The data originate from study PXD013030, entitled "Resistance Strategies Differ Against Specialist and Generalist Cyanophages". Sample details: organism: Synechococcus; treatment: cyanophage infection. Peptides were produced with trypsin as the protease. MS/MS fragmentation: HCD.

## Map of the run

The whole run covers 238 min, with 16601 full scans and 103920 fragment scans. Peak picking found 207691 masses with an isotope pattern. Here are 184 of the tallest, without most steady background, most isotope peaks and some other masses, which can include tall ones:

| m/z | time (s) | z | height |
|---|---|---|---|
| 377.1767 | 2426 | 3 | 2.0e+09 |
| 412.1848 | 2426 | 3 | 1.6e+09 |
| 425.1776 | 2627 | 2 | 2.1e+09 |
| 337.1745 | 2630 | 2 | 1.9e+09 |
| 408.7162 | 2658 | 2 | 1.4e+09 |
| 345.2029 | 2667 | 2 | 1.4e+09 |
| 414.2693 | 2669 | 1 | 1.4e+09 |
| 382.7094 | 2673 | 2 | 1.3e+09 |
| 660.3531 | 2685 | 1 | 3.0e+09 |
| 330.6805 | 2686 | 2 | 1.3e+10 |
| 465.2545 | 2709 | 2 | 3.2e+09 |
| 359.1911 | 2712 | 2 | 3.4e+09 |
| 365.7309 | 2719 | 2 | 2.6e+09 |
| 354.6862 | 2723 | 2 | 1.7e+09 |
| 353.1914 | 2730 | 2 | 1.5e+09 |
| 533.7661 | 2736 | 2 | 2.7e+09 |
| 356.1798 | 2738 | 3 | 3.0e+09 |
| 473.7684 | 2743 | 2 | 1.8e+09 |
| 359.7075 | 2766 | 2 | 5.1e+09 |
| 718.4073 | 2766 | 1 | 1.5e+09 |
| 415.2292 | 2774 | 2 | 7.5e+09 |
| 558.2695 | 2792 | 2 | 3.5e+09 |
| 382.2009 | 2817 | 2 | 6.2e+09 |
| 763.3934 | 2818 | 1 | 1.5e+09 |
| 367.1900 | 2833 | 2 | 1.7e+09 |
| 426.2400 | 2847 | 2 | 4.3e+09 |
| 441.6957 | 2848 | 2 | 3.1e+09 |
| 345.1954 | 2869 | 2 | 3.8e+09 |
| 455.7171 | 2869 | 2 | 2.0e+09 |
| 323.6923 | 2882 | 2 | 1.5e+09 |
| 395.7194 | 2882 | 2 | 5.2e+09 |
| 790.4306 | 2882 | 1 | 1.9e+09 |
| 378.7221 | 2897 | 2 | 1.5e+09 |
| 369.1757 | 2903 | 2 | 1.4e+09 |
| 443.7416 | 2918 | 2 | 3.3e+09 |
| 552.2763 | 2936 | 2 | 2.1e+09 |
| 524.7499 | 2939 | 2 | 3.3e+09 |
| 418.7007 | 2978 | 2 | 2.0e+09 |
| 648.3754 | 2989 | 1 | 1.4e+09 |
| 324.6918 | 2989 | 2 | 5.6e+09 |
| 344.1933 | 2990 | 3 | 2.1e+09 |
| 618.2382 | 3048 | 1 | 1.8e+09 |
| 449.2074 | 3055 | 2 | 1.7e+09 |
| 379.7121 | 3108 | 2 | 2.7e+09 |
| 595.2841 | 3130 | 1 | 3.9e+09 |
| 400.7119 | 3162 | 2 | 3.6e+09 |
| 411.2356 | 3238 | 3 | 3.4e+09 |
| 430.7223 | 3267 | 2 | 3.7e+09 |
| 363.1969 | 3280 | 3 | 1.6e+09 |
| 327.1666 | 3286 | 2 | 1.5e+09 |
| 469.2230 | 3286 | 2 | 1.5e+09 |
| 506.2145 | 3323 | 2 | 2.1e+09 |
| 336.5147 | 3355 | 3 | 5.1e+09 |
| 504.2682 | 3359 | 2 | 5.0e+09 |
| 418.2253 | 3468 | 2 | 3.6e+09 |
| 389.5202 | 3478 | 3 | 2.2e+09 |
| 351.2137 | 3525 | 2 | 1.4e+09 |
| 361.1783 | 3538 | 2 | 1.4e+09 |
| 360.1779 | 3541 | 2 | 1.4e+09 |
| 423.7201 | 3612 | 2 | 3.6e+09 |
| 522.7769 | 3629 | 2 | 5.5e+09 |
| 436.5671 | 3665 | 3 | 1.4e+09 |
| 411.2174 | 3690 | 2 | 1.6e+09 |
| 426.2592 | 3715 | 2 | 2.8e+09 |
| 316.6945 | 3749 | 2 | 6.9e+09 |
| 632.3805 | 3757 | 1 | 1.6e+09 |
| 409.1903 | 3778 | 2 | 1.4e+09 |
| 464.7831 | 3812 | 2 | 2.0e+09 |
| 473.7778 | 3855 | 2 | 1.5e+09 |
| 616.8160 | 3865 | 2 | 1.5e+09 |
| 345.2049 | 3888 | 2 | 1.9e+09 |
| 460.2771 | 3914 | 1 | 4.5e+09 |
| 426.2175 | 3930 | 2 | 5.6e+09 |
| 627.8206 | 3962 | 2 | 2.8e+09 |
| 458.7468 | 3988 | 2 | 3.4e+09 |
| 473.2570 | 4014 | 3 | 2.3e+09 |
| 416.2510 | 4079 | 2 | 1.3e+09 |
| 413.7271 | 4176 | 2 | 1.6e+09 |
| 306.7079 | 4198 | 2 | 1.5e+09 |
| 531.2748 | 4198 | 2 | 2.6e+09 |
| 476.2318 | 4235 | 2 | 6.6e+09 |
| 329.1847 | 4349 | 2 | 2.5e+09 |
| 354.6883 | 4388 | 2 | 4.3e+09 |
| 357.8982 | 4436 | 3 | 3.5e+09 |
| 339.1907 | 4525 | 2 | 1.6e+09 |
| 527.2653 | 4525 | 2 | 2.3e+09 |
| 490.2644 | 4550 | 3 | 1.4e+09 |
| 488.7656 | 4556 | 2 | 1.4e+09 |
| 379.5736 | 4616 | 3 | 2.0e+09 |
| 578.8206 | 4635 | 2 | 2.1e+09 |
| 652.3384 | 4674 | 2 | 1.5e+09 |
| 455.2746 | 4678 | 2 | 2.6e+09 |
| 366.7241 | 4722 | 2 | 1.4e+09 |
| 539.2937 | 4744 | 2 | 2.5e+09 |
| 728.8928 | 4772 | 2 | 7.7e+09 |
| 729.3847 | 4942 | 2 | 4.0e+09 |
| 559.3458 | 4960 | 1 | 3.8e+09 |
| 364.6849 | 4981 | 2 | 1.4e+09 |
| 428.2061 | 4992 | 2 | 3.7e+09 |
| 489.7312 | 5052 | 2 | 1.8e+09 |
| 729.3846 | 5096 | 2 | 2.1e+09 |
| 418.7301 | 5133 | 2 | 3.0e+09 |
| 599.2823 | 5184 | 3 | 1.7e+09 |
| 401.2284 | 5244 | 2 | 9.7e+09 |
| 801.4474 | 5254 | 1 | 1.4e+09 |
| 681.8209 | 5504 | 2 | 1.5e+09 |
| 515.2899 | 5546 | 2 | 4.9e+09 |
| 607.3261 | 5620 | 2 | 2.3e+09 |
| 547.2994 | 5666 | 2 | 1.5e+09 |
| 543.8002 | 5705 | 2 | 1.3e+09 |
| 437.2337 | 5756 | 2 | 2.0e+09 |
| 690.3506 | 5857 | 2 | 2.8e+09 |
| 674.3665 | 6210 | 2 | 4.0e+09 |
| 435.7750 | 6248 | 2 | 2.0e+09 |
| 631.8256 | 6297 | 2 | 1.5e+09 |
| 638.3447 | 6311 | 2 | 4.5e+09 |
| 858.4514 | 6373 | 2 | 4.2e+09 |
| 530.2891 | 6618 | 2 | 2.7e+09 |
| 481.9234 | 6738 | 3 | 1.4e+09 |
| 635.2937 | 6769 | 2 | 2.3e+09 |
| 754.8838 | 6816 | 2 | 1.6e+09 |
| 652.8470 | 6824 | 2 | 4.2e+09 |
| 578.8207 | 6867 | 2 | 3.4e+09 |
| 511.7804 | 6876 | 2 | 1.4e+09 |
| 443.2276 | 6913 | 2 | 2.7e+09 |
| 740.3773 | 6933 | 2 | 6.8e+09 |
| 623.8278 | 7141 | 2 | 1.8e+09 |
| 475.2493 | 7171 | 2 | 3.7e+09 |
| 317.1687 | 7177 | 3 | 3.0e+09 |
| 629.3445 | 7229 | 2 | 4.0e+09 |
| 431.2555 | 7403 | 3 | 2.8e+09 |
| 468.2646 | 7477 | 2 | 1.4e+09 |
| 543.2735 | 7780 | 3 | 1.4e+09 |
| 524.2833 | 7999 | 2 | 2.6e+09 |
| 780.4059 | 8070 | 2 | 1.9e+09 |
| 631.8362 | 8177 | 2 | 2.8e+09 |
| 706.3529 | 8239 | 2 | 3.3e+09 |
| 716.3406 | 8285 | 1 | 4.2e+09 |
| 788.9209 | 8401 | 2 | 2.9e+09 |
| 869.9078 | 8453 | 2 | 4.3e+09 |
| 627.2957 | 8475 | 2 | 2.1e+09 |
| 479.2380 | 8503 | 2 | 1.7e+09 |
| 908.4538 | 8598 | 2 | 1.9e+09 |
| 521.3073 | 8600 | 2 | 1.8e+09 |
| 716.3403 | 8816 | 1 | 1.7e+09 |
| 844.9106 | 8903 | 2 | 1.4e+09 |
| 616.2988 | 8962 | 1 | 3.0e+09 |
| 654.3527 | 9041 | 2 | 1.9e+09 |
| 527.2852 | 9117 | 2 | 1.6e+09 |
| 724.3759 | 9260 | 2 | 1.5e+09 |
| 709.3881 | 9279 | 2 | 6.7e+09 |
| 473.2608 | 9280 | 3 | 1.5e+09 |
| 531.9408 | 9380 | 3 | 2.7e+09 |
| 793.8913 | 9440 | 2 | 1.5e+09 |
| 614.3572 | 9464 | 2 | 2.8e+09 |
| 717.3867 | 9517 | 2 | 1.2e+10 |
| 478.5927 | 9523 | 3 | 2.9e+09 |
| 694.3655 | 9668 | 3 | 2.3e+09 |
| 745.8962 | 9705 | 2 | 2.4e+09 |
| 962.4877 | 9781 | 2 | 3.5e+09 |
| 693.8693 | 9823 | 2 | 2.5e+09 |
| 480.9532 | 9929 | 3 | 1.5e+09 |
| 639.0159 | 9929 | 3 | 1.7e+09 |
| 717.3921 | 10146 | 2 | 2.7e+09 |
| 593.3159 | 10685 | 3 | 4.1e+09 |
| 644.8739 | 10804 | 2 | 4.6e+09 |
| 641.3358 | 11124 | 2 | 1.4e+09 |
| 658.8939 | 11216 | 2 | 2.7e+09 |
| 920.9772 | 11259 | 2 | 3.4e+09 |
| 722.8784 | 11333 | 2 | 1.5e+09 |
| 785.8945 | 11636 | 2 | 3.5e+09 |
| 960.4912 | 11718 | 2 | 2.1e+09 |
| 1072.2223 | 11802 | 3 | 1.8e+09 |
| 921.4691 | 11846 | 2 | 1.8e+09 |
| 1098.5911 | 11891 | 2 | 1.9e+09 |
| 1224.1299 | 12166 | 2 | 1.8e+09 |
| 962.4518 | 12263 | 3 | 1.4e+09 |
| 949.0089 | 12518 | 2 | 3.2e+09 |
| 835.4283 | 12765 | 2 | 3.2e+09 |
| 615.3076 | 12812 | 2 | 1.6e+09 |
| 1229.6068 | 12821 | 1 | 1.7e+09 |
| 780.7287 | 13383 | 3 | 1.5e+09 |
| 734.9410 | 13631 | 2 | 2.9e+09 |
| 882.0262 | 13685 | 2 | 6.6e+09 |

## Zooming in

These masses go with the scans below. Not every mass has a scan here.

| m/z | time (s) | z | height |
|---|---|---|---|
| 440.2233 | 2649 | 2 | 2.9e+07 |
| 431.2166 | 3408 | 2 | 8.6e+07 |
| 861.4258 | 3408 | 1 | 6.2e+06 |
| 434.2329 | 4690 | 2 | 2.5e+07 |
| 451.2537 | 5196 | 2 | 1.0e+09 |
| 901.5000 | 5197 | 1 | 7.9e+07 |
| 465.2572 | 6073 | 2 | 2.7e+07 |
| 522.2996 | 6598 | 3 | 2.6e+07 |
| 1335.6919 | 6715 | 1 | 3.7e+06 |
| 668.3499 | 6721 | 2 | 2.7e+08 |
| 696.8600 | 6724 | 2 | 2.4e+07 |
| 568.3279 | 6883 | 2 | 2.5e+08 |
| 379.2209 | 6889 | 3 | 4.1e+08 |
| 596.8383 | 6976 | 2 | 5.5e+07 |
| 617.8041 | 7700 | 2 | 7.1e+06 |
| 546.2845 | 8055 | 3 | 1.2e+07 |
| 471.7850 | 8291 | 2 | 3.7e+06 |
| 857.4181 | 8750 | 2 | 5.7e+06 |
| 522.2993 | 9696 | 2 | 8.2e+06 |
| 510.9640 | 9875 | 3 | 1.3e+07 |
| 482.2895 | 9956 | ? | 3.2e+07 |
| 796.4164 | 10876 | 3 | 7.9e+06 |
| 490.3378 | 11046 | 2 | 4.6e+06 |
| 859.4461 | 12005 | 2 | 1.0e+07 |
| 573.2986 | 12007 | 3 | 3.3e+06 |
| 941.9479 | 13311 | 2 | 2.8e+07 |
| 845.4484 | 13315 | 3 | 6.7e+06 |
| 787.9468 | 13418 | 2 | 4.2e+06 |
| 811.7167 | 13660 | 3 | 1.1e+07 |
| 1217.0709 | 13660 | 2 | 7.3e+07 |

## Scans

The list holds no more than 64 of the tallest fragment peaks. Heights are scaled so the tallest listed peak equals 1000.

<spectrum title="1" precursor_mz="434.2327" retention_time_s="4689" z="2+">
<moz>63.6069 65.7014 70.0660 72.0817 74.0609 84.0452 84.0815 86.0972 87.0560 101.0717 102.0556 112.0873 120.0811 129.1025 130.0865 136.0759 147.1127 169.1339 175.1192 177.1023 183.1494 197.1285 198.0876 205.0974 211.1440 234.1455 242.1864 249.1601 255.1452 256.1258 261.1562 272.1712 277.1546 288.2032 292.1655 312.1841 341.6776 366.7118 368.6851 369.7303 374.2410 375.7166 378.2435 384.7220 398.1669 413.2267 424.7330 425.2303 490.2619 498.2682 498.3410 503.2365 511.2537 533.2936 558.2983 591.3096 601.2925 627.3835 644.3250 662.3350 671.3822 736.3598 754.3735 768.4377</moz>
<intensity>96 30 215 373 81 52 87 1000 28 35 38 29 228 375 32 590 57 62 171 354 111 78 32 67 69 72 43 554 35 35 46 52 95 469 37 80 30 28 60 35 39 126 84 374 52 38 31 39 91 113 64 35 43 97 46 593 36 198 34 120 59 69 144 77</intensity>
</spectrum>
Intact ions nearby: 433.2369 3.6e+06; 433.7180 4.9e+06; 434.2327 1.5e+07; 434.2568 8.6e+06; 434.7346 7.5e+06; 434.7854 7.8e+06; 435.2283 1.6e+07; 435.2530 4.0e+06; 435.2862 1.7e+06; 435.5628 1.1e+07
What each peak is:
74.0609 → imm T
86.0972 → imm L/I
112.0873 → imm R-NH3
136.0759 → imm Y
175.1192 → y1
249.1601 → a2
277.1546 → b2
288.2032 → y2
368.6851 → y6-H2O(2+)
425.2303 → prec-H2O(2+)
490.2619 → y4
591.3096 → y5
736.3598 → y6-H2O
754.3735 → y6
Top hit: LYTSDLR
Confidence: 98%
Not ruled out: none close

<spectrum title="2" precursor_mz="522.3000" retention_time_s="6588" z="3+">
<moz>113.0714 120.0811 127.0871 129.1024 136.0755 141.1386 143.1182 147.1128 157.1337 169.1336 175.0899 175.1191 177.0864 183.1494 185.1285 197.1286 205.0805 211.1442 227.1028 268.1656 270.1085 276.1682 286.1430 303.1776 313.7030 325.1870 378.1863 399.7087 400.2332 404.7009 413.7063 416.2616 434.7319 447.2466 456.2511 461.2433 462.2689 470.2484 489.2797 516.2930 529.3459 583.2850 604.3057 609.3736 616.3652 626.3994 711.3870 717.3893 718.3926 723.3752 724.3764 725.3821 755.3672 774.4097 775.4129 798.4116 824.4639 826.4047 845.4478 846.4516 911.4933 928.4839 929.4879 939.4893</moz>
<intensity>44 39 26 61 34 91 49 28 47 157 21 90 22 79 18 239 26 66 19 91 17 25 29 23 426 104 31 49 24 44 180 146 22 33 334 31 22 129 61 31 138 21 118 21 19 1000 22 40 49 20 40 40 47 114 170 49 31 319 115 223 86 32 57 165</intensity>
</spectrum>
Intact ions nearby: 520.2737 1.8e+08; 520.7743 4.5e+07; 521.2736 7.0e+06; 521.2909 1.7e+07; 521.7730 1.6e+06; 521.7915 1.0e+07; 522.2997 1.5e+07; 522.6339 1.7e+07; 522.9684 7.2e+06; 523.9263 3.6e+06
What each peak is:
157.1337 → int. AI-CO
175.1191 → y1
183.1494 → int. IP-CO
185.1285 → int. AI
211.1442 → int. IP
227.1028 → b2-NH3
303.1776 → y2
313.7030 → y5(2+)
378.1863 → b6(2+)
400.2332 → b3
404.7009 → b7-H2O(2+)
413.7063 → b7(2+)
416.2616 → y3
461.2433 → b8-H2O(2+)
470.2484 → b8(2+)
516.2930 → prec-H2O(3+)
529.3459 → y4
609.3736 → y5-NH3
626.3994 → y5
755.3672 → b6
798.4116 → a7
826.4047 → b7
911.4933 → a8
939.4893 → b8
Top hit: DKRPEEAIPLIQR
Confidence: 99%
Not ruled out: none close

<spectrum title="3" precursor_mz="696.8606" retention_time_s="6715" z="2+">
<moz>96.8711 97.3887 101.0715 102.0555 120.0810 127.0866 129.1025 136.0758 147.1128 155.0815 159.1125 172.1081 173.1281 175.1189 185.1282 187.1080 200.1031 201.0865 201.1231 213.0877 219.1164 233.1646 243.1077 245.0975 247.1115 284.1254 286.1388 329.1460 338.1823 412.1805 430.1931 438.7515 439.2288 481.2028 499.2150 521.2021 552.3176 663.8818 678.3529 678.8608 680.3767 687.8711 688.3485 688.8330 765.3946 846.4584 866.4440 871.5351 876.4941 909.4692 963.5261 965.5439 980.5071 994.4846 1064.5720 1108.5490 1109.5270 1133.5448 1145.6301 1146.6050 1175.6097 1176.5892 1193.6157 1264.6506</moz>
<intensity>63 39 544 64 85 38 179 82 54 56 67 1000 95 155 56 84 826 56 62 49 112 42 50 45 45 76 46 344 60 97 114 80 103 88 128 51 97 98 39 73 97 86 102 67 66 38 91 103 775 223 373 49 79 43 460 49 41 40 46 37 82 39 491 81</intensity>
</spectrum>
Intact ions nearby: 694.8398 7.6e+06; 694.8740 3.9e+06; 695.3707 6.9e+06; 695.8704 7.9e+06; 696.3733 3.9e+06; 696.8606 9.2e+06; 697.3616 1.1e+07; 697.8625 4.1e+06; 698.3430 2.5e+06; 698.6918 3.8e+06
What each peak is:
101.0715 → a1
102.0555 → imm E
136.0758 → imm Y
172.1081 → a2
175.1189 → y1
200.1031 → b2
201.0865 → int. AE
286.1388 → int. TSP
329.1460 → b3
338.1823 → y2
412.1805 → b4-H2O
430.1931 → b4
438.7515 → y7(2+)
439.2288 → y3
499.2150 → b5-H2O
552.3176 → y4
680.3767 → y5
688.3485 → prec-NH3(2+)
876.4941 → y7
963.5261 → y8
1064.5720 → y9
1175.6097 → y10-H2O
1176.5892 → y10-NH3
1193.6157 → y10
1264.6506 → y11
Top hit: (cam)-AAETSPVQLTYR
Confidence: 75%
Not ruled out: another sequence or form, probability 25%

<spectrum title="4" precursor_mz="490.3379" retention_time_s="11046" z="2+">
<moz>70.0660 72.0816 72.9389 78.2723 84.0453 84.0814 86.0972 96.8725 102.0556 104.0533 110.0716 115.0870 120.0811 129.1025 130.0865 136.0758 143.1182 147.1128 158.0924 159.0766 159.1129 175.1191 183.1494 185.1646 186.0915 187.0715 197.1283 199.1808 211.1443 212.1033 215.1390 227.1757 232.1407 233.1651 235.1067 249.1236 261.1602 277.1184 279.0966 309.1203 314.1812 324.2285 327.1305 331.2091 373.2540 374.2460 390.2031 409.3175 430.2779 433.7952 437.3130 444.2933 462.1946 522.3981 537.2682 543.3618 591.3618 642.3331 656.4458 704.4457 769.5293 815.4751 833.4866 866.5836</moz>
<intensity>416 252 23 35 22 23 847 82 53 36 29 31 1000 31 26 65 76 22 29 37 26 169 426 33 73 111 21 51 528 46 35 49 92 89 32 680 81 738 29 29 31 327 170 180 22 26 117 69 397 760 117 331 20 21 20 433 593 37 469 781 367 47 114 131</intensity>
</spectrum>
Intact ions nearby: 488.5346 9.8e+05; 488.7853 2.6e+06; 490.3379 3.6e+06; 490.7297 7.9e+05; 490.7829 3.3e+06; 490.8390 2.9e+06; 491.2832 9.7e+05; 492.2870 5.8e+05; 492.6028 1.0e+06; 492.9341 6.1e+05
What each peak is:
70.0660 → imm P
72.0816 → imm V
86.0972 → imm L/I
158.0924 → y1-NH3
175.1191 → y1
183.1494 → a2
199.1808 → int. LL-CO
211.1443 → b2
227.1757 → int. LL
324.2285 → b3
373.2540 → y3
409.3175 → a4
430.2779 → y4
433.7952 → y8(2+)
437.3130 → b4
543.3618 → y5
656.4458 → y6
769.5293 → y7
866.5836 → y8
Top hit: LPLLLGVVR
Confidence: 99%
Not ruled out: none close
Further peaks fit a co-eluting peptide: FELFIVGR, charge 2, m/z 490.78; its peaks: y2 232.1407, b2 277.1184, y3 331.2091, b3 390.2031, y4 444.2933, b4 537.2682, y5 591.3618, y6 704.4457, y7 833.4866

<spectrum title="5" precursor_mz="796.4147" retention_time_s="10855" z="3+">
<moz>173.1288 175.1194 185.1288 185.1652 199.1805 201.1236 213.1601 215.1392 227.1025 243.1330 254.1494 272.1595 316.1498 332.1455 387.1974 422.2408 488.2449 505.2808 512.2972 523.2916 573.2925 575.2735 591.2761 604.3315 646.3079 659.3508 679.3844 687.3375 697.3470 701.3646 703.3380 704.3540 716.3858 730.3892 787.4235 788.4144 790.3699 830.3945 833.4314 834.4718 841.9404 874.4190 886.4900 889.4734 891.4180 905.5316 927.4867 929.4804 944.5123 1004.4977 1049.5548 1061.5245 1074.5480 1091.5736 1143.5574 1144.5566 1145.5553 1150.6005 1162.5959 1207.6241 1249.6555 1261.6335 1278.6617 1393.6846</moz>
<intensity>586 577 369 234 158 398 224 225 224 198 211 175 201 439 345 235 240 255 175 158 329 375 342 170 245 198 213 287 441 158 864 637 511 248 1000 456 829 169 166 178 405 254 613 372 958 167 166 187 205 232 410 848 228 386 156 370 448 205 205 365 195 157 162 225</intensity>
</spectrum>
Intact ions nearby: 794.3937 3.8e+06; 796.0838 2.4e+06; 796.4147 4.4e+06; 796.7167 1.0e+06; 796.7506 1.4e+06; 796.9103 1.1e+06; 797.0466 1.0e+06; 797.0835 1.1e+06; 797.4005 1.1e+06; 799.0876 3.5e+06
What each peak is:
173.1288 → int. VT-CO
175.1194 → y1
201.1236 → int. VT
215.1392 → a2
243.1330 → b2
254.1494 → int. GPV
272.1595 → int. GIT
387.1974 → y3
422.2408 → int. PAGPV
488.2449 → y4
575.2735 → y5
591.2761 → b5
646.3079 → y6
687.3375 → b6-NH3
703.3380 → y7
704.3540 → b6
790.3699 → y8
833.4314 → y18-NH3(2+)
841.9404 → y18(2+)
889.4734 → y19-H2O(2+)
891.4180 → y9
929.4804 → b9
1004.4977 → y10
1061.5245 → y11
1143.5574 → y12-NH3
1144.5566 → y12-NH3 13C
1145.5553 → y12-NH3 13C2
1261.6335 → y13
Top hit: LESNFLPAGPVTVGITSGASTPDR at M+1
Confidence: 99%
Not ruled out: none close

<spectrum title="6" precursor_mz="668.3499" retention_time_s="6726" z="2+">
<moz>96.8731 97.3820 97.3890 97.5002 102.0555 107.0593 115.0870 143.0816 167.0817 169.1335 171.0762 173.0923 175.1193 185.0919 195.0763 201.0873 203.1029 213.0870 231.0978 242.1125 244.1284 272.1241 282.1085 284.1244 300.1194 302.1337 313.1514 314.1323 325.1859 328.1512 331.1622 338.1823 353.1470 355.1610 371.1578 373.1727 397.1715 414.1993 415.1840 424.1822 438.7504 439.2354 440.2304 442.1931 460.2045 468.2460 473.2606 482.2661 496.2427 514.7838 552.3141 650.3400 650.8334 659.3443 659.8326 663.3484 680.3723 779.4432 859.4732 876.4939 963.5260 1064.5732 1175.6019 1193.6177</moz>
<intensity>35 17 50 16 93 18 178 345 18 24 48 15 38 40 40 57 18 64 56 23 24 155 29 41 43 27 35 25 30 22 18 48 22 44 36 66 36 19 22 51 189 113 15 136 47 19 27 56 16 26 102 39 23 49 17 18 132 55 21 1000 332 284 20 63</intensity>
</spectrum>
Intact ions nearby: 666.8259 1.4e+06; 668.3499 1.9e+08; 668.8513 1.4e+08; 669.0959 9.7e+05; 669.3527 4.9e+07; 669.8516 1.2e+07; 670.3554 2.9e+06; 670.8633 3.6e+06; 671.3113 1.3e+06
What each peak is:
102.0555 → imm E
115.0870 → a2
143.0816 → b2
167.0817 → int. SP-H2O
173.0923 → int. AE-CO
175.1193 → y1
185.0919 → int. SP
201.0873 → int. AE
203.1029 → int. ET-CO
213.0870 → int. ET-H2O
231.0978 → int. ET
244.1284 → a3
272.1241 → b3
284.1244 → int. AET-H2O
302.1337 → int. AET
325.1859 → int. PVQ
338.1823 → y2
355.1610 → b4-H2O
373.1727 → b4
415.1840 → int. ETSP
438.7504 → y7(2+)
442.1931 → b5-H2O
460.2045 → b5
473.2606 → y8-H2O(2+)
482.2661 → y8(2+)
552.3141 → y4
659.3443 → prec-H2O(2+)
659.8326 → prec-NH3(2+)
663.3484 → y5-NH3
680.3723 → y5
779.4432 → y6
859.4732 → y7-NH3
876.4939 → y7
963.5260 → y8
1064.5732 → y9
1175.6019 → y10-H2O
1193.6177 → y10
Top hit: AAETSPVQLTYR
Confidence: 99%
Not ruled out: none close

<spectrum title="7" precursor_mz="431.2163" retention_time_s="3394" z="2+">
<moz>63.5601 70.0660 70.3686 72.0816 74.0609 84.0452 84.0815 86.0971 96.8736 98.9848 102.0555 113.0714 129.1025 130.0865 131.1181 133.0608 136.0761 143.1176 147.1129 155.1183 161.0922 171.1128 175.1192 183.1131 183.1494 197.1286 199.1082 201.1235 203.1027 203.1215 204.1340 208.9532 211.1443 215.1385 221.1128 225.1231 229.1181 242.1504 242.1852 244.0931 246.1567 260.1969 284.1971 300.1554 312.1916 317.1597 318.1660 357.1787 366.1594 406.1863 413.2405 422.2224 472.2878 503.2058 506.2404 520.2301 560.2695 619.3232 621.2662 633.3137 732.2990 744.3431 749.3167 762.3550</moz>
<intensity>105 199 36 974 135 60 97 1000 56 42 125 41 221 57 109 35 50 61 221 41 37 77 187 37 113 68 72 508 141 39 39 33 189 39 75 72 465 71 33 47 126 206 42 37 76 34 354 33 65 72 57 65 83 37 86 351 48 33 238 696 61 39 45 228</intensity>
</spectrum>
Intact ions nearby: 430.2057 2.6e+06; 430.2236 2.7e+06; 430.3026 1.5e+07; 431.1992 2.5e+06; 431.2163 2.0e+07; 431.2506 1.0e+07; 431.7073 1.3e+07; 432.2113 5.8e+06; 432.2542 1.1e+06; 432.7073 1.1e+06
What each peak is:
72.0816 → imm V
84.0452 → imm E-H2O
86.0971 → imm L/I
102.0555 → imm E
175.1192 → y1
201.1235 → a2
229.1181 → b2
246.1567 → y2
317.1597 → y5(2+)
357.1787 → int. EIN
406.1863 → y3
503.2058 → y4-NH3
520.2301 → y4
633.3137 → y5
744.3431 → y6-H2O
762.3550 → y6
Top hit: VEINC(cam)AR
Confidence: 99%
Not ruled out: none close

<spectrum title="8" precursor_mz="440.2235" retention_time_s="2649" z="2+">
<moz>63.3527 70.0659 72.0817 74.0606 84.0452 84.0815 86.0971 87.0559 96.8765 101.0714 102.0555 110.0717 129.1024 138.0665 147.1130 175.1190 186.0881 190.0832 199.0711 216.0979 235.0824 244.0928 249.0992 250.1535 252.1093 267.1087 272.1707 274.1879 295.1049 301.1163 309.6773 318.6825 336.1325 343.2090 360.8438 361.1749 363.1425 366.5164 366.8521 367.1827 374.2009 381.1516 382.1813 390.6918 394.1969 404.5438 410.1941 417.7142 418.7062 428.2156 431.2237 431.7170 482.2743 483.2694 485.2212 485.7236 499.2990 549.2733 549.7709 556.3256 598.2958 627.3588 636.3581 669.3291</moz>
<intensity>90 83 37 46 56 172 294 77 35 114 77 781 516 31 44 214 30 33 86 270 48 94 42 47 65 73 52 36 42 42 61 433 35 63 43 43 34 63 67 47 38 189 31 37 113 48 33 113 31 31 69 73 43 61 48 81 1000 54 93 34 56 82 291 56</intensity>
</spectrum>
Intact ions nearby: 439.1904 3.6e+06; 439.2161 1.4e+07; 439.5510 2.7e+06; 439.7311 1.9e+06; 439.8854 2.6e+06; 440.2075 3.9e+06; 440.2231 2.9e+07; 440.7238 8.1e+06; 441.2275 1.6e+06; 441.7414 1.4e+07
What each peak is:
70.0659 → imm P
72.0817 → imm V
84.0452 → imm E-H2O
87.0559 → a1
101.0714 → imm Q
102.0555 → imm E
110.0717 → imm H
175.1190 → y1
216.0979 → a2
244.0928 → b2
249.0992 → int. EH-H2O
250.1535 → y4(2+)
267.1087 → int. EH
274.1879 → y2
318.6825 → y5(2+)
363.1425 → b3-H2O
374.2009 → y6-H2O(2+)
381.1516 → b3
431.2237 → prec-H2O(2+)
431.7170 → prec-NH3(2+)
482.2743 → y4-NH3
499.2990 → y4
636.3581 → y5
Top hit: (cam)-GEHPQVR
Confidence: 25%
Not ruled out: GE(cam)HPQVR, probability 10%; another sequence or form, probability 65%
Same sequence; the site is what is uncertain.

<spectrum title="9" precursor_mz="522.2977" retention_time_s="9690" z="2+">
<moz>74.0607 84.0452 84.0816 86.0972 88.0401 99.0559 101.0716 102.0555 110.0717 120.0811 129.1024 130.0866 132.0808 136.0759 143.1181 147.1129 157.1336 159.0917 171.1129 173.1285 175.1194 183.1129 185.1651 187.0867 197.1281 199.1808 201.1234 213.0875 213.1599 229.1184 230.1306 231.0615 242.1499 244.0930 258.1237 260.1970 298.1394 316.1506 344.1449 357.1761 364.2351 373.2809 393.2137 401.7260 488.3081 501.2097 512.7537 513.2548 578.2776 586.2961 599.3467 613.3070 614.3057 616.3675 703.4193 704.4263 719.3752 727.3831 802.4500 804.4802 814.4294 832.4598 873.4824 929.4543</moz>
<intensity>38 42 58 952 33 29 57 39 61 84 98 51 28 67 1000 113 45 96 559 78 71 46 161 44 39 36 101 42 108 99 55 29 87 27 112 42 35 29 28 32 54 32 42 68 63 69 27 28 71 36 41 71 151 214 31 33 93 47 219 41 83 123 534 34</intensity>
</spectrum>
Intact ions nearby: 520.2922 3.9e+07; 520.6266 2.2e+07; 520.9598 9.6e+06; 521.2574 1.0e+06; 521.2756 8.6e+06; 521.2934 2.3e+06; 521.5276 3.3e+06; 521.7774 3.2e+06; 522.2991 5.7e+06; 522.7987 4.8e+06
What each peak is:
84.0452 → imm Q-NH3
84.0816 → imm K-NH3
86.0972 → imm L/I
88.0401 → imm D
101.0716 → imm Q
129.1024 → y1-H2O
130.0866 → y1-NH3
143.1181 → a2
147.1129 → y1
159.0917 → imm W
171.1129 → b2
201.1234 → int. DI-CO
229.1184 → int. DI
230.1306 → int. AW-CO
242.1499 → b3
244.0930 → int. QD
258.1237 → int. AW
260.1970 → y2
357.1761 → int. QDI
373.2809 → y3
393.2137 → y6-NH3(2+)
401.7260 → y6(2+)
488.3081 → y4
501.2097 → int. AWQD
616.3675 → y5
802.4500 → y6
873.4824 → y7
Top hit: AVAWQDIIK
Confidence: 99%
Not ruled out: none close

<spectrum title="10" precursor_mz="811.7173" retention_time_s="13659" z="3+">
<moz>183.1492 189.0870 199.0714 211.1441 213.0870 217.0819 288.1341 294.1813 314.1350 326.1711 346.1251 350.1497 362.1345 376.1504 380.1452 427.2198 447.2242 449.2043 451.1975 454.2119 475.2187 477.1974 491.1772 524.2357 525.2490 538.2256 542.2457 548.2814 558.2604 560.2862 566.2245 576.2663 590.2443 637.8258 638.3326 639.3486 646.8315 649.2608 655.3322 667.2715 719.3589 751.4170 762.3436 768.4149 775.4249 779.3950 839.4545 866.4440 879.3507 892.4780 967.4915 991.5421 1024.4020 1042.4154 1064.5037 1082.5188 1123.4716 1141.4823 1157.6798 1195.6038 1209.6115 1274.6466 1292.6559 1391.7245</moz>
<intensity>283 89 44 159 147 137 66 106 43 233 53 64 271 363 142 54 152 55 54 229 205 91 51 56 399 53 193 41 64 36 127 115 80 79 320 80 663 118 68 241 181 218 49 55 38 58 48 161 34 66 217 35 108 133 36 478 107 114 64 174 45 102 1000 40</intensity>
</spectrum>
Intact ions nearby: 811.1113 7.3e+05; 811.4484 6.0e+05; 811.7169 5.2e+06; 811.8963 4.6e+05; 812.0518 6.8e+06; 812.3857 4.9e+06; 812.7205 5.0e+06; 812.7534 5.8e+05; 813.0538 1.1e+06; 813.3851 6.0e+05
What each peak is:
183.1492 → int. PL-CO
189.0870 → a2
199.0714 → b2-H2O
211.1441 → int. PL
213.0870 → int. PD
217.0819 → b2
288.1341 → int. WT
294.1813 → y2
314.1350 → int. TPD
326.1711 → int. PLD
350.1497 → int. YW
362.1345 → b3-H2O
376.1504 → int. PDY
380.1452 → b3
427.2198 → int. PLDT
451.1975 → int. TYW
454.2119 → y3
475.2187 → int. PDYV
477.1974 → int. TPDY
525.2490 → y4
538.2256 → a4
542.2457 → int. PLDTD
566.2245 → b4
637.8258 → y11-H2O(2+)
638.3326 → y5
646.8315 → y11(2+)
649.2608 → b5-H2O
655.3322 → int. PLDTDL
667.2715 → b5
751.4170 → y6
866.4440 → y7
879.3507 → b7
967.4915 → y8
1024.4020 → b8-H2O
1042.4154 → b8
1064.5037 → y9-H2O
1082.5188 → y9
1123.4716 → b9-H2O
1141.4823 → b9
1195.6038 → y10
1274.6466 → y11-H2O
1292.6559 → y11
1391.7245 → y12
Top hit: DTYWTPDYVPLDTDLLAC(cam)FK
Confidence: 99%
Not ruled out: none close

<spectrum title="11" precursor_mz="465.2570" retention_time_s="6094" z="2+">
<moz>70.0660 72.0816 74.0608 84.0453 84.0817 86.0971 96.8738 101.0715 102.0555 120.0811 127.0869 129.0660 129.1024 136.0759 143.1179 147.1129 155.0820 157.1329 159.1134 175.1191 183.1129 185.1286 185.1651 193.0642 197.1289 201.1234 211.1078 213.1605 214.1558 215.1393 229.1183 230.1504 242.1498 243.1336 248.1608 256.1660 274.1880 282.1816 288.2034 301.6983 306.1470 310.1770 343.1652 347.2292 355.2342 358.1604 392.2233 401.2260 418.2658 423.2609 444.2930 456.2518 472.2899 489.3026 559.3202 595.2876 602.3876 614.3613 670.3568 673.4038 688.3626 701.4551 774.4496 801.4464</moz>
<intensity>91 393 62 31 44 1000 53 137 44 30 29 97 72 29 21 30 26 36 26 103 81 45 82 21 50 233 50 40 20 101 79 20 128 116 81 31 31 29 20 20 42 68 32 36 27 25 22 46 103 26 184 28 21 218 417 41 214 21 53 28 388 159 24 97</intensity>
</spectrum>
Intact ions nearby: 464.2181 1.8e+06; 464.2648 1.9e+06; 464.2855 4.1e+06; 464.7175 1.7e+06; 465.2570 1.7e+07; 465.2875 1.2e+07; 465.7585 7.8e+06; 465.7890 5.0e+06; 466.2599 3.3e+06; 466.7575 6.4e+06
What each peak is:
72.0816 → imm V
84.0453 → imm E-H2O
86.0971 → imm L/I
101.0715 → a2
102.0555 → imm E
129.0660 → b2
157.1329 → int. AL-CO
175.1191 → y1
185.1286 → int. AL
185.1651 → int. LV-CO
213.1605 → int. LV
214.1558 → a3
215.1393 → int. LE-CO
242.1498 → b3
243.1336 → int. LE
274.1880 → y2
358.1604 → int. LED
392.2233 → y7-H2O(2+)
401.2260 → y7(2+)
444.2930 → y4
456.2518 → prec-H2O(2+)
559.3202 → y5
670.3568 → y6-H2O
688.3626 → y6
801.4464 → y7
Top hit: GALEDGLVR
Confidence: 99%
Not ruled out: none close
Further peaks fit a co-eluting peptide: EVVLAAVTK, charge 2, m/z 465.29; its peaks: y1 147.1129, b2 229.1183, y2 248.1608, y3 347.2292, y4 418.2658, y5 489.3026, y6 602.3876, y7 701.4551

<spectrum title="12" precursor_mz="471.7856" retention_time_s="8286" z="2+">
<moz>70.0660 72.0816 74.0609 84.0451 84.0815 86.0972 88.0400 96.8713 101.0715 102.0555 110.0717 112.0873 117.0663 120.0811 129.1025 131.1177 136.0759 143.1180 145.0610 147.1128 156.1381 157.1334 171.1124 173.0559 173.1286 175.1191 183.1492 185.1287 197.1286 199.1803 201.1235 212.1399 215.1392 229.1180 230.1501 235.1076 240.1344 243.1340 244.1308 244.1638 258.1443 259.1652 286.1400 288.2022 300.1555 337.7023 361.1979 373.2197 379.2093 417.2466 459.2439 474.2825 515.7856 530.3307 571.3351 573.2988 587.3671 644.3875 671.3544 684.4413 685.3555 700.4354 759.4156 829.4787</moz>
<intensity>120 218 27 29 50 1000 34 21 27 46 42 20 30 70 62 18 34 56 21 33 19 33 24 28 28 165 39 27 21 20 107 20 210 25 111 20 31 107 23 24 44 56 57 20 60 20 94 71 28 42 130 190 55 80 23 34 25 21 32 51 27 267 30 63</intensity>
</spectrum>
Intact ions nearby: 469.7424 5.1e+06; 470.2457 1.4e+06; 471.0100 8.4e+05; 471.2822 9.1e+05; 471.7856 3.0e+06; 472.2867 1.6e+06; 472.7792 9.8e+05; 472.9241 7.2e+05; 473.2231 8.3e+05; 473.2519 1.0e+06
What each peak is:
84.0451 → imm E-H2O
86.0972 → imm L/I
102.0555 → imm E
112.0873 → imm R-NH3
143.1180 → int. GL-CO
171.1124 → int. GL
175.1191 → y1
215.1392 → a2
243.1340 → b2
300.1555 → b3
417.2466 → y3
530.3307 → y4
700.4354 → y6
829.4787 → y7
Top hit: LEGLLLER
Confidence: 99%
Not ruled out: none close

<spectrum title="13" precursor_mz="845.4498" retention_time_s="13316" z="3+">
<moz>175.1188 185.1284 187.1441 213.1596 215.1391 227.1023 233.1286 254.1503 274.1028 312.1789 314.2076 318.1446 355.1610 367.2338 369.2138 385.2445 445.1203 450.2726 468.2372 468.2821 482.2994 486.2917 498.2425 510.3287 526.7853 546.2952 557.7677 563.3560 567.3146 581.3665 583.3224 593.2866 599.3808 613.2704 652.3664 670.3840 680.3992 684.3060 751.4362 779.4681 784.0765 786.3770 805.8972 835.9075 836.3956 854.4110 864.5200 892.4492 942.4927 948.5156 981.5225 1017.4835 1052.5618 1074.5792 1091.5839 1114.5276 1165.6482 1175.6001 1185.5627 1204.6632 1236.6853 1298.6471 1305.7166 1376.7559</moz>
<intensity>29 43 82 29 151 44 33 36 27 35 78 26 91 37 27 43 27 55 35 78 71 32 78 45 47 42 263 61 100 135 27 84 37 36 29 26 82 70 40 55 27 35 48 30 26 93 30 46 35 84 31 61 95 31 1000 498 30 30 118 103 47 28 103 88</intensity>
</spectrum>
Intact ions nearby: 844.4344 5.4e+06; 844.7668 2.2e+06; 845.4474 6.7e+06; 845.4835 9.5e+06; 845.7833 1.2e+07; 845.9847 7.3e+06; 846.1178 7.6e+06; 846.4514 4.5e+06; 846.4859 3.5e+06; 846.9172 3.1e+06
What each peak is:
175.1188 → y1
185.1284 → b2
274.1028 → int. SDA
312.1789 → y2
318.1446 → int. PYG
355.1610 → int. PEQ
498.2425 → y4
557.7677 → y10(2+)
567.3146 → int. PEQLV
593.2866 → y11(2+)
613.2704 → y5
652.3664 → b6
680.3992 → int. PEQLVL
684.3060 → y6
751.4362 → b7
784.0765 → y22(3+)
786.3770 → y15(2+)
835.9075 → y16(2+)
836.3956 → y8-H2O
854.4110 → y8
864.5200 → b8
892.4492 → y17(2+)
1017.4835 → y9
1114.5276 → y10
1165.6482 → b11
1175.6001 → y22(2+)
1185.5627 → y11
1236.6853 → b12
1298.6471 → y12
Top hit: LAPEQLVLVSDALAPYGLADGEHR
Confidence: 99%
Not ruled out: none close
Further peaks fit a co-eluting peptide: TLVATLPSYLNALTGR, charge 2, m/z 845.48; its peaks: b2 215.1391, b3 314.2076, b4 385.2445, b5 486.2917, b6 599.3808, y10 1091.5839, y11 1204.6632, y12 1305.7166, y13 1376.7559

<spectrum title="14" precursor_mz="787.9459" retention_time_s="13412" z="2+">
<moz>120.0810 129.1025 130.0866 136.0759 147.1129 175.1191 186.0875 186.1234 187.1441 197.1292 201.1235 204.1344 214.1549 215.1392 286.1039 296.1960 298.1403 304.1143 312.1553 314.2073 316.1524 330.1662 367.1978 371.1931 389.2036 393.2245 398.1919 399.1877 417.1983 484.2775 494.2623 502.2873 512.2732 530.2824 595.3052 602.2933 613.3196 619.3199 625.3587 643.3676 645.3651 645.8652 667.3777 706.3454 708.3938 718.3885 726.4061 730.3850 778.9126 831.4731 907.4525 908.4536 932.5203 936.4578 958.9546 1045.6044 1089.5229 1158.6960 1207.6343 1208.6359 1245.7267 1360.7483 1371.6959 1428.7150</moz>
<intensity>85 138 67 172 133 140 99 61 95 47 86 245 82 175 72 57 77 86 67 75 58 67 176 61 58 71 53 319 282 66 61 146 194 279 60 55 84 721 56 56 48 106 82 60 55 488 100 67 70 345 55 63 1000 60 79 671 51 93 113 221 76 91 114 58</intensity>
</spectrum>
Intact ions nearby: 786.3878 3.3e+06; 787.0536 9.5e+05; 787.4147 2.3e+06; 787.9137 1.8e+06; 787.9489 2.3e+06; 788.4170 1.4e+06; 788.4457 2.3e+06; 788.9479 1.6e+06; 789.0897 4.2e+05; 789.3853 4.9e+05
What each peak is:
120.0810 → imm F
175.1191 → y1
187.1441 → a2
197.1292 → b2-H2O
201.1235 → int. SL
215.1392 → b2
286.1039 → int. TDS-H2O
296.1960 → int. SLI-H2O
298.1403 → int. PEA
304.1143 → int. TDS
312.1553 → b3-H2O
314.2073 → int. SLI
316.1524 → int. DSL
330.1662 → b3
389.2036 → a4
393.2245 → y3
399.1877 → b4-H2O
417.1983 → b4
502.2873 → a5
512.2732 → b5-H2O
530.2824 → b5
602.2933 → y5-NH3
619.3199 → y5
625.3587 → b6-H2O
643.3676 → b6
718.3885 → y6
726.4061 → b7-H2O
831.4731 → y7
932.5203 → y8
1045.6044 → y9
1158.6960 → y10
1245.7267 → y11
1360.7483 → y12
Top hit: ITDSLITLVPEAFR
Confidence: 99%
Not ruled out: none close

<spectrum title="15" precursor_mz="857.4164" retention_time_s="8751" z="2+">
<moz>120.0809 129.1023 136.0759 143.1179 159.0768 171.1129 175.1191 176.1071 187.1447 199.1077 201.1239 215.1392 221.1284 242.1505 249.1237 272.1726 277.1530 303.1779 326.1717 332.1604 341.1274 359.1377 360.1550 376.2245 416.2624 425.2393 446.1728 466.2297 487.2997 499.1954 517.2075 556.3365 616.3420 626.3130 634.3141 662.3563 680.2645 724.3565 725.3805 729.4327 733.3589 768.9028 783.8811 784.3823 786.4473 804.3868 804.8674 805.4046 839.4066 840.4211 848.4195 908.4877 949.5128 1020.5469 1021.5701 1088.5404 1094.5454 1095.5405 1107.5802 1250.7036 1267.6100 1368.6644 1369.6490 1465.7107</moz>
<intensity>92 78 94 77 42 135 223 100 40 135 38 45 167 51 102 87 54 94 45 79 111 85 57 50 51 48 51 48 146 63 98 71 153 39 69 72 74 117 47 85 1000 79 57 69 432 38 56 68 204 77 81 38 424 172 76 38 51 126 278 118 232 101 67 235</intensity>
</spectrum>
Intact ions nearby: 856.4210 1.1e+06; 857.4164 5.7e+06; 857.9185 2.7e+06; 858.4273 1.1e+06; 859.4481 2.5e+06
What each peak is:
120.0809 → imm F
136.0759 → imm Y
143.1179 → int. GL-CO
159.0768 → int. SA
171.1129 → int. GL
175.1191 → y1
199.1077 → int. TP
221.1284 → a2
242.1505 → int. IQ
249.1237 → b2
303.1779 → y2
341.1274 → int. PTC(cam)-H2O
359.1377 → int. PTC(cam)
416.2624 → y3
446.1728 → int. PTC(cam)S
487.2997 → y4
517.2075 → int. PTC(cam)SA
616.3420 → y5
634.3141 → y11(2+)
724.3565 → y13-H2O(2+)
729.4327 → y6
733.3589 → y13(2+)
783.8811 → y14(2+)
784.3823 → y14(2+) 13C
786.4473 → y7
848.4195 → prec-H2O(2+)
949.5128 → y8
1020.5469 → y9
1107.5802 → y10
1267.6100 → y11
1368.6644 → y12
1465.7107 → y13
Top hit: FTPTC(cam)SAYGLEAIQR
Confidence: 99%
Not ruled out: none close

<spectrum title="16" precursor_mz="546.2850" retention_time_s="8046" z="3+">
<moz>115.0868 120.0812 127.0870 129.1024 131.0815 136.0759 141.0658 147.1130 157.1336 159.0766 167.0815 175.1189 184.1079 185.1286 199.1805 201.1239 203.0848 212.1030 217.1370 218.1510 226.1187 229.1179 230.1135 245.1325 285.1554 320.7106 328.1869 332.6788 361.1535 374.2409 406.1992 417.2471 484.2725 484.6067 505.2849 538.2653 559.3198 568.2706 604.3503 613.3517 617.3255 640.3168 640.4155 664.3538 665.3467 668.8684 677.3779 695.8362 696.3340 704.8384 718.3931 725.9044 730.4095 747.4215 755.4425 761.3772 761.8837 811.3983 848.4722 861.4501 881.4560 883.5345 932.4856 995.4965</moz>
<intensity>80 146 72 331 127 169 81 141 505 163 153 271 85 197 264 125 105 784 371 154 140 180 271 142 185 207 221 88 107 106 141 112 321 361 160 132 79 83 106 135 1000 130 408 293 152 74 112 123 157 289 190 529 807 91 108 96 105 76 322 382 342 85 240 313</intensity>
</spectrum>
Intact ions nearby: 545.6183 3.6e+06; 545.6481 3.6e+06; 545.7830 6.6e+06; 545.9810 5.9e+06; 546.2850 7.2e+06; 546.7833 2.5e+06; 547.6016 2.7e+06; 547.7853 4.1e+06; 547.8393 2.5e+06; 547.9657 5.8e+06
What each peak is:
120.0812 → imm F
175.1189 → y1
199.1805 → a2
559.3198 → y5
640.3168 → y11(2+)
695.8362 → y12-H2O(2+)
696.3340 → y12-H2O(2+) 13C
704.8384 → y12(2+)
761.3772 → y13(2+)
761.8837 → y13(2+) 13C
Top hit: LLENEDSFKELAAR at M+2
Confidence: 70%
Not ruled out: another sequence or form, probability 30%

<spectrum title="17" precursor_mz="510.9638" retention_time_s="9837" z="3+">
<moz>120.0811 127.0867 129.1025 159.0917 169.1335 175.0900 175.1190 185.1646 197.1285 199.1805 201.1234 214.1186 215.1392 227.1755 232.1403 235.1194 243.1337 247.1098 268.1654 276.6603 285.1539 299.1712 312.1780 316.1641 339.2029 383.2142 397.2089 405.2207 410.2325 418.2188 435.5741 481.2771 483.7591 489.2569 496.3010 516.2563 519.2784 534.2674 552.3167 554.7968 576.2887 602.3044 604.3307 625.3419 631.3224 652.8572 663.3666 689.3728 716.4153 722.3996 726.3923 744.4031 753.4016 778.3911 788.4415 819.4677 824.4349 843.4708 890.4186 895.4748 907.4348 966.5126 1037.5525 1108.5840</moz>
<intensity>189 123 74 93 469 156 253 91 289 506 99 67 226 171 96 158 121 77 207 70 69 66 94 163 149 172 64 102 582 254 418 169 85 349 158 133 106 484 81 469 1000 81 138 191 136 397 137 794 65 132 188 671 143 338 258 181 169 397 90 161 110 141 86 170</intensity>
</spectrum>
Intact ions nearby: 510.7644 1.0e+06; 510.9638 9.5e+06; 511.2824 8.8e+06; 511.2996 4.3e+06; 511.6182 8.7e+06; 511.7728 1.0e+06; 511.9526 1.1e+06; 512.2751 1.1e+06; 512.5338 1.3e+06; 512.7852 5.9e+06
What each peak is:
175.1190 → y1
199.1805 → a2
214.1186 → int. AAA
227.1755 → b2
268.1654 → int. PVA
285.1539 → int. AAAA
312.1780 → y2
339.2029 → int. PVAA
383.2142 → y3
435.5741 → y13(3+)
481.2771 → int. PVAAAA
483.7591 → y9(2+)
496.3010 → y4
519.2784 → y10(2+)
554.7968 → y11(2+)
604.3307 → y12(2+)
625.3419 → y5
652.8572 → y13(2+)
753.4016 → y6
824.4349 → y7
895.4748 → y8
966.5126 → y9
1037.5525 → y10
1108.5840 → y11
Top hit: LLPVAAAAAQELAHR
Confidence: 99%
Not ruled out: none close
Further peaks fit a co-eluting peptide: HPAVEPLVLSAWGR, charge 3, m/z 511.28; its peaks: y2 232.1403, b2 235.1194, y3 418.2188, y4 489.2569, b5 534.2674, y5 576.2887, b6 631.3224, y6 689.3728, b7 744.4031, y7 788.4415, b8 843.4708

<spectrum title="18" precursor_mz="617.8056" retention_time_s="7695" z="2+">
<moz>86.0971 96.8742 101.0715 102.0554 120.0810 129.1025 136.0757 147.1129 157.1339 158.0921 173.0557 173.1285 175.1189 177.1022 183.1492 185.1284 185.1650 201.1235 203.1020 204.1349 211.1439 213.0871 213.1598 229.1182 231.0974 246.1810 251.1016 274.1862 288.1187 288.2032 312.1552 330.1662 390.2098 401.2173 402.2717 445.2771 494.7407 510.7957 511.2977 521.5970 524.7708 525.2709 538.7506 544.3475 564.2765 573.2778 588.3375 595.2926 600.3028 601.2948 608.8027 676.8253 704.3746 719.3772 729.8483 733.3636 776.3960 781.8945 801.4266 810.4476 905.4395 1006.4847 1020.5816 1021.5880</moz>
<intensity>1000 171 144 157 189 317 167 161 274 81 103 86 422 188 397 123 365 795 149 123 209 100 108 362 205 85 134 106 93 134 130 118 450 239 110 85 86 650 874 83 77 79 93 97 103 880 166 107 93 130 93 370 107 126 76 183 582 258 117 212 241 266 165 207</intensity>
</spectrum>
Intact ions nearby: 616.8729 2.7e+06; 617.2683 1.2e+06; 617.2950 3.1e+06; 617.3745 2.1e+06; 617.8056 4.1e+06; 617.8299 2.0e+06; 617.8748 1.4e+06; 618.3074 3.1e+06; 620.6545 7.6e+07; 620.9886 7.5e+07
What each peak is:
86.0971 → imm L/I
102.0554 → imm E
129.1025 → y1-H2O
147.1129 → y1
201.1235 → a2
229.1182 → b2
246.1810 → y2
288.1187 → int. TEG
312.1552 → b3-H2O
330.1662 → b3
402.2717 → y4
494.7407 → y10-H2O(2+)
588.3375 → y6
608.8027 → prec-H2O(2+)
719.3772 → y7
776.3960 → y8
905.4395 → y9
1006.4847 → y10
Top hit: DLTEGMADGVVK
Confidence: 99%
Not ruled out: none close

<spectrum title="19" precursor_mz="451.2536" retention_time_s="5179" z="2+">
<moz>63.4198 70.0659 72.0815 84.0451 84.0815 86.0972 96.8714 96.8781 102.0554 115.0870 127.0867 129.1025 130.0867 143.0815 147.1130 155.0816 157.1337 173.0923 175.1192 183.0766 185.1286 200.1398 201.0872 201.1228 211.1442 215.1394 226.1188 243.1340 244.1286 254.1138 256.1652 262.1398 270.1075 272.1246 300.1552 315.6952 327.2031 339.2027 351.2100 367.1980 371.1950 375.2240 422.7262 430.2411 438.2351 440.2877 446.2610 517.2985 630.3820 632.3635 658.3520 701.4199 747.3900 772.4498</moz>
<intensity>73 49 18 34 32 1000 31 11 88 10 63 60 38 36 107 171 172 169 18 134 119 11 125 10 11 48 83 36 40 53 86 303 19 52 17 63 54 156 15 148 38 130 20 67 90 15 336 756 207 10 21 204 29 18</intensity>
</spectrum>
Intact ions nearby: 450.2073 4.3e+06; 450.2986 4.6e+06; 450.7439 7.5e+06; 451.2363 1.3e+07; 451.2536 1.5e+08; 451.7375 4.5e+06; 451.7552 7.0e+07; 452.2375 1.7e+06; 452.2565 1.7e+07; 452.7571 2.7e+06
What each peak is:
84.0451 → imm E-H2O
84.0815 → imm K-NH3
86.0972 → imm L/I
102.0554 → a1
115.0870 → int. AA-CO
129.1025 → y1-H2O
130.0867 → y1-NH3
143.0815 → int. AA
147.1130 → y1
157.1337 → int. AL-CO
173.0923 → a2
183.0766 → b2-H2O
185.1286 → int. AL
201.0872 → b2
244.1286 → a3
254.1138 → b3-H2O
256.1652 → int. AAL
262.1398 → y2
272.1246 → b3
300.1552 → int. AID
315.6952 → y6(2+)
327.2031 → int. AALA
351.2100 → y7(2+)
367.1980 → b4-H2O
371.1950 → int. AAID
375.2240 → y3
438.2351 → b5-H2O
446.2610 → y4
517.2985 → y5
630.3820 → y6
701.4199 → y7
772.4498 → y8
Top hit: EAALAAIDK
Confidence: 99%
Not ruled out: none close

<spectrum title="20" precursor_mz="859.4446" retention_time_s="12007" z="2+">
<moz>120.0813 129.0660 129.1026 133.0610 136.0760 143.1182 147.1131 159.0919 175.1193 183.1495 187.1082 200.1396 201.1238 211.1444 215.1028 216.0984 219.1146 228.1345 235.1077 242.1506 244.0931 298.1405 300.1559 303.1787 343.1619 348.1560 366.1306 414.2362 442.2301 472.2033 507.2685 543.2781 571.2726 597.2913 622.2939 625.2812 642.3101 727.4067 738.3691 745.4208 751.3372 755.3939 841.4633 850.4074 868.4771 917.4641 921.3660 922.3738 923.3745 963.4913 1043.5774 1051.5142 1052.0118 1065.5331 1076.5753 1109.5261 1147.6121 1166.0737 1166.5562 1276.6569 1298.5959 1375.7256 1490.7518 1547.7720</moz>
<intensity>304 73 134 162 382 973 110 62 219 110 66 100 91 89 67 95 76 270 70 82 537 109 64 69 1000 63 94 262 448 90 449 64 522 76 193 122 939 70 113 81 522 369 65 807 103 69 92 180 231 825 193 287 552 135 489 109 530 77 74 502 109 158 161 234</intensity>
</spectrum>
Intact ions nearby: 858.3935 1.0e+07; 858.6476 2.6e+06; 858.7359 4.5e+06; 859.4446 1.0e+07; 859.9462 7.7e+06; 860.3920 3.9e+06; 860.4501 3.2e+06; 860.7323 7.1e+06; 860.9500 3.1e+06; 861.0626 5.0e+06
What each peak is:
120.0813 → imm F
143.1182 → a1
175.1193 → y1
187.1082 → int. DV-CO
200.1396 → a2
215.1028 → int. DV
228.1345 → b2
300.1559 → int. VEA
303.1787 → y2
343.1619 → b3
414.2362 → a4
442.2301 → b4
507.2685 → y4
543.2781 → a5
571.2726 → b5
622.2939 → y5
642.3101 → b6
751.3372 → y6
755.3939 → b7
850.4074 → y7
868.4771 → b8
963.4913 → y8
1076.5753 → y9
1147.6121 → y10
1276.6569 → y11
1375.7256 → y12
1490.7518 → y13
1547.7720 → y14
Top hit: (cam)-IGDVEALLVEDGFQR
Confidence: 85%
Not ruled out: another sequence or form, probability 15%

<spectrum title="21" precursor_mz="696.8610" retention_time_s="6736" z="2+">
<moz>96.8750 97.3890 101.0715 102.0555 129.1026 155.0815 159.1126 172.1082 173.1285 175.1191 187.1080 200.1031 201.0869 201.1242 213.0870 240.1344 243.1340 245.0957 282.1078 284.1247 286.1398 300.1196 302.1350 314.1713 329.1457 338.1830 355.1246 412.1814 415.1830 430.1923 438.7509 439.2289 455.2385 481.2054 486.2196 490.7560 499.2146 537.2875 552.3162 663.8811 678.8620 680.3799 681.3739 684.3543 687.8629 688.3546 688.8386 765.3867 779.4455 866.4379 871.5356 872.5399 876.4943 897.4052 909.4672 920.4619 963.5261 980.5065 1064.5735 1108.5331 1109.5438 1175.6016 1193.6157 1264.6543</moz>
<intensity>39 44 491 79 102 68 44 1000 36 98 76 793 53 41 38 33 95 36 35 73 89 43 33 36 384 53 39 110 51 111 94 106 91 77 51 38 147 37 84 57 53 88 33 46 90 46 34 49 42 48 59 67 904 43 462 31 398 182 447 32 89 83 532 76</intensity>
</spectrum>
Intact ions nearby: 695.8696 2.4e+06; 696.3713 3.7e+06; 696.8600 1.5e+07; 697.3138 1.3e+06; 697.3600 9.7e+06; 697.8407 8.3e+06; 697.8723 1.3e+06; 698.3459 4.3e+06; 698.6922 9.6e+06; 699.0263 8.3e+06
Compared with scan 6, the neutral mass is about 57.02 Da heavier. Shared peaks include scan 6's y4, y5, y6, y7, y7(2+), y8, y9 and y10. Moved by the same mass: scan 6's b2 to 200.1031, b3 to 329.1457, b4 to 430.1923.
What each peak is:
101.0715 → a1
102.0555 → imm E
172.1082 → a2
175.1191 → y1
200.1031 → b2
201.0869 → int. AE
284.1247 → int. AET-H2O
286.1398 → int. TSP
302.1350 → int. AET
329.1457 → b3
338.1830 → y2
412.1814 → b4-H2O
415.1830 → int. ETSP
430.1923 → b4
438.7509 → y7(2+)
439.2289 → y3
499.2146 → b5-H2O
552.3162 → y4
680.3799 → y5
779.4455 → y6
876.4943 → y7
963.5261 → y8
1064.5735 → y9
1175.6016 → y10-H2O
1193.6157 → y10
1264.6543 → y11
Top hit: (cam)-AAETSPVQLTYR
Confidence: 85%
Not ruled out: another sequence or form, probability 15%

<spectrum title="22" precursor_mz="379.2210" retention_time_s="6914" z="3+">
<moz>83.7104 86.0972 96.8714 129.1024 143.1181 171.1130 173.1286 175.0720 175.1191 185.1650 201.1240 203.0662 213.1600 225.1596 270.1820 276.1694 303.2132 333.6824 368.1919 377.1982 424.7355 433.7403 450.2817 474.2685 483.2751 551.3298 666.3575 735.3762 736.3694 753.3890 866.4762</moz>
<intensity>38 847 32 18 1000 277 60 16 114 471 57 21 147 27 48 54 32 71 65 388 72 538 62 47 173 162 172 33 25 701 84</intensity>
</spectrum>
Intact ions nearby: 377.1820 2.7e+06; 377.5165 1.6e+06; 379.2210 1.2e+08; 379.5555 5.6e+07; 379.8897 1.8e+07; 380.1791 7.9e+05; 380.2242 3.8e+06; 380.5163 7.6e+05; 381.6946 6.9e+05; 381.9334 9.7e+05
What each peak is:
86.0972 → imm L/I
143.1181 → a2
171.1130 → b2
173.1286 → int. LS-CO
175.0720 → int. SD-CO
175.1191 → y1
185.1650 → int. LV-CO
201.1240 → int. LS
203.0662 → int. SD
213.1600 → int. LV
270.1820 → b3
276.1694 → y4(2+)
303.2132 → y2
333.6824 → y5(2+)
368.1919 → y6-H2O(2+)
377.1982 → y6(2+)
424.7355 → y7-H2O(2+)
433.7403 → y7(2+)
450.2817 → y3
474.2685 → y8-H2O(2+)
483.2751 → y8(2+)
551.3298 → y4
666.3575 → y5
735.3762 → y6-H2O
736.3694 → y6-NH3
753.3890 → y6
866.4762 → y7
Top hit: GLVLSDTFKR
Confidence: 99%
Not ruled out: none close

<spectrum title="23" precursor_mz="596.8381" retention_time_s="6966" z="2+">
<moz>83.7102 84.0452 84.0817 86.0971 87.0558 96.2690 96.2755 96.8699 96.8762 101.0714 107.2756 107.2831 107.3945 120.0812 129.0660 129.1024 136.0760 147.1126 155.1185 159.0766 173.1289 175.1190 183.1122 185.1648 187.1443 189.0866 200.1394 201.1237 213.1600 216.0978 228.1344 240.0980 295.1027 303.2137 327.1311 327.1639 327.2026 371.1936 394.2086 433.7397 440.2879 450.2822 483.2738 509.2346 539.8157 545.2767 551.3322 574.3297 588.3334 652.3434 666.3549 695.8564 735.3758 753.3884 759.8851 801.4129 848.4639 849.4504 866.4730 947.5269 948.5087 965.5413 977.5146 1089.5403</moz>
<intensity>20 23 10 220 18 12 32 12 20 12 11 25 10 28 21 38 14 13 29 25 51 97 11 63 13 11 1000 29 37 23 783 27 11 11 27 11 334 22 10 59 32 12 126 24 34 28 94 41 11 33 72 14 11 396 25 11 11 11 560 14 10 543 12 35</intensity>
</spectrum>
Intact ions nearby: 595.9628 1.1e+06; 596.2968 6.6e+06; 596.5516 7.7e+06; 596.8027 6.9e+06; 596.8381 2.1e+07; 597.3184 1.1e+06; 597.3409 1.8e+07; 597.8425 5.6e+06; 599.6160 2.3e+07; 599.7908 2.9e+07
Relative to scan 22, this peptide measures about 57.02 Da heavier. Recurring here: that scan's y2, y3, y4, y5, y6, y7, y7(2+) and y8(2+). Moved by the same mass: scan 22's b2 to 228.1344, b3 to 327.2026.
What each peak is:
84.0817 → imm K-NH3
86.0971 → imm L/I
87.0558 → a1
120.0812 → imm F
173.1289 → int. LS-CO
175.1190 → y1
183.1122 → int. LS-H2O
185.1648 → int. LV-CO
200.1394 → a2
201.1237 → int. LS
213.1600 → int. LV
228.1344 → b2
303.2137 → y2
327.2026 → b3
433.7397 → y7(2+)
440.2879 → b4
450.2822 → y3
483.2738 → y8(2+)
539.8157 → y9(2+)
551.3322 → y4
666.3549 → y5
735.3758 → y6-H2O
753.3884 → y6
848.4639 → y7-H2O
849.4504 → y7-NH3
866.4730 → y7
947.5269 → y8-H2O
948.5087 → y8-NH3
965.5413 → y8
Top hit: (cam)-GLVLSDTFKR
Confidence: 80%
Not ruled out: another sequence or form, probability 20%

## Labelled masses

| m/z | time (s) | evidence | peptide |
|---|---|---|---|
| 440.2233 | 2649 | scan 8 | (cam)-GEHPQVR (only a guess) |
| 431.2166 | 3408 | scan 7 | VEINC(cam)AR |
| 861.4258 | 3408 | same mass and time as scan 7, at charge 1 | VEINC(cam)AR |
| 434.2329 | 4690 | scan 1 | LYTSDLR |
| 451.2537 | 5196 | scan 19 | EAALAAIDK |
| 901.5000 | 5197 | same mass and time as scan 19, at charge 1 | EAALAAIDK |
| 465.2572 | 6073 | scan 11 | GALEDGLVR |
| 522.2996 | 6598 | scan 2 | DKRPEEAIPLIQR |
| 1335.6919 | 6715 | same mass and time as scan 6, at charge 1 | AAETSPVQLTYR |
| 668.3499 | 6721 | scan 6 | AAETSPVQLTYR |
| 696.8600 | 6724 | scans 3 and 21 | (cam)-AAETSPVQLTYR |
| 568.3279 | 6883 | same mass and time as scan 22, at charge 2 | GLVLSDTFKR |
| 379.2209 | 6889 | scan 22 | GLVLSDTFKR |
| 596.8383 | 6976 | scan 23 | (cam)-GLVLSDTFKR (uncertain) |
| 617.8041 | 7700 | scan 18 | DLTEGMADGVVK |
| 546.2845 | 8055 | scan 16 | LLENEDSFKELAAR at M+2 (uncertain) |
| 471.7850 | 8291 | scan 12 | LEGLLLER |
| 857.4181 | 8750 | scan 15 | FTPTC(cam)SAYGLEAIQR |
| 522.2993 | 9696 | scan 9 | AVAWQDIIK |
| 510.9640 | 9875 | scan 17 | LLPVAAAAAQELAHR |
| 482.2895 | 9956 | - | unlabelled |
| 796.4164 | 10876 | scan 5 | LESNFLPAGPVTVGITSGASTPDR at M+1 |
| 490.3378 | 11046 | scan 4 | LPLLLGVVR |
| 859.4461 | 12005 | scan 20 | (cam)-IGDVEALLVEDGFQR |
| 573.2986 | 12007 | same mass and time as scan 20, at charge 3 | (cam)-IGDVEALLVEDGFQR |
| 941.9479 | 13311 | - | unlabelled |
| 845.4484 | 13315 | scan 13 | LAPEQLVLVSDALAPYGLADGEHR |
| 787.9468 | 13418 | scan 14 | ITDSLITLVPEAFR |
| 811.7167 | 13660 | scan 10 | DTYWTPDYVPLDTDLLAC(cam)FK |
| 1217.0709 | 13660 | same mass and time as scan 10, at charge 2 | DTYWTPDYVPLDTDLLAC(cam)FK |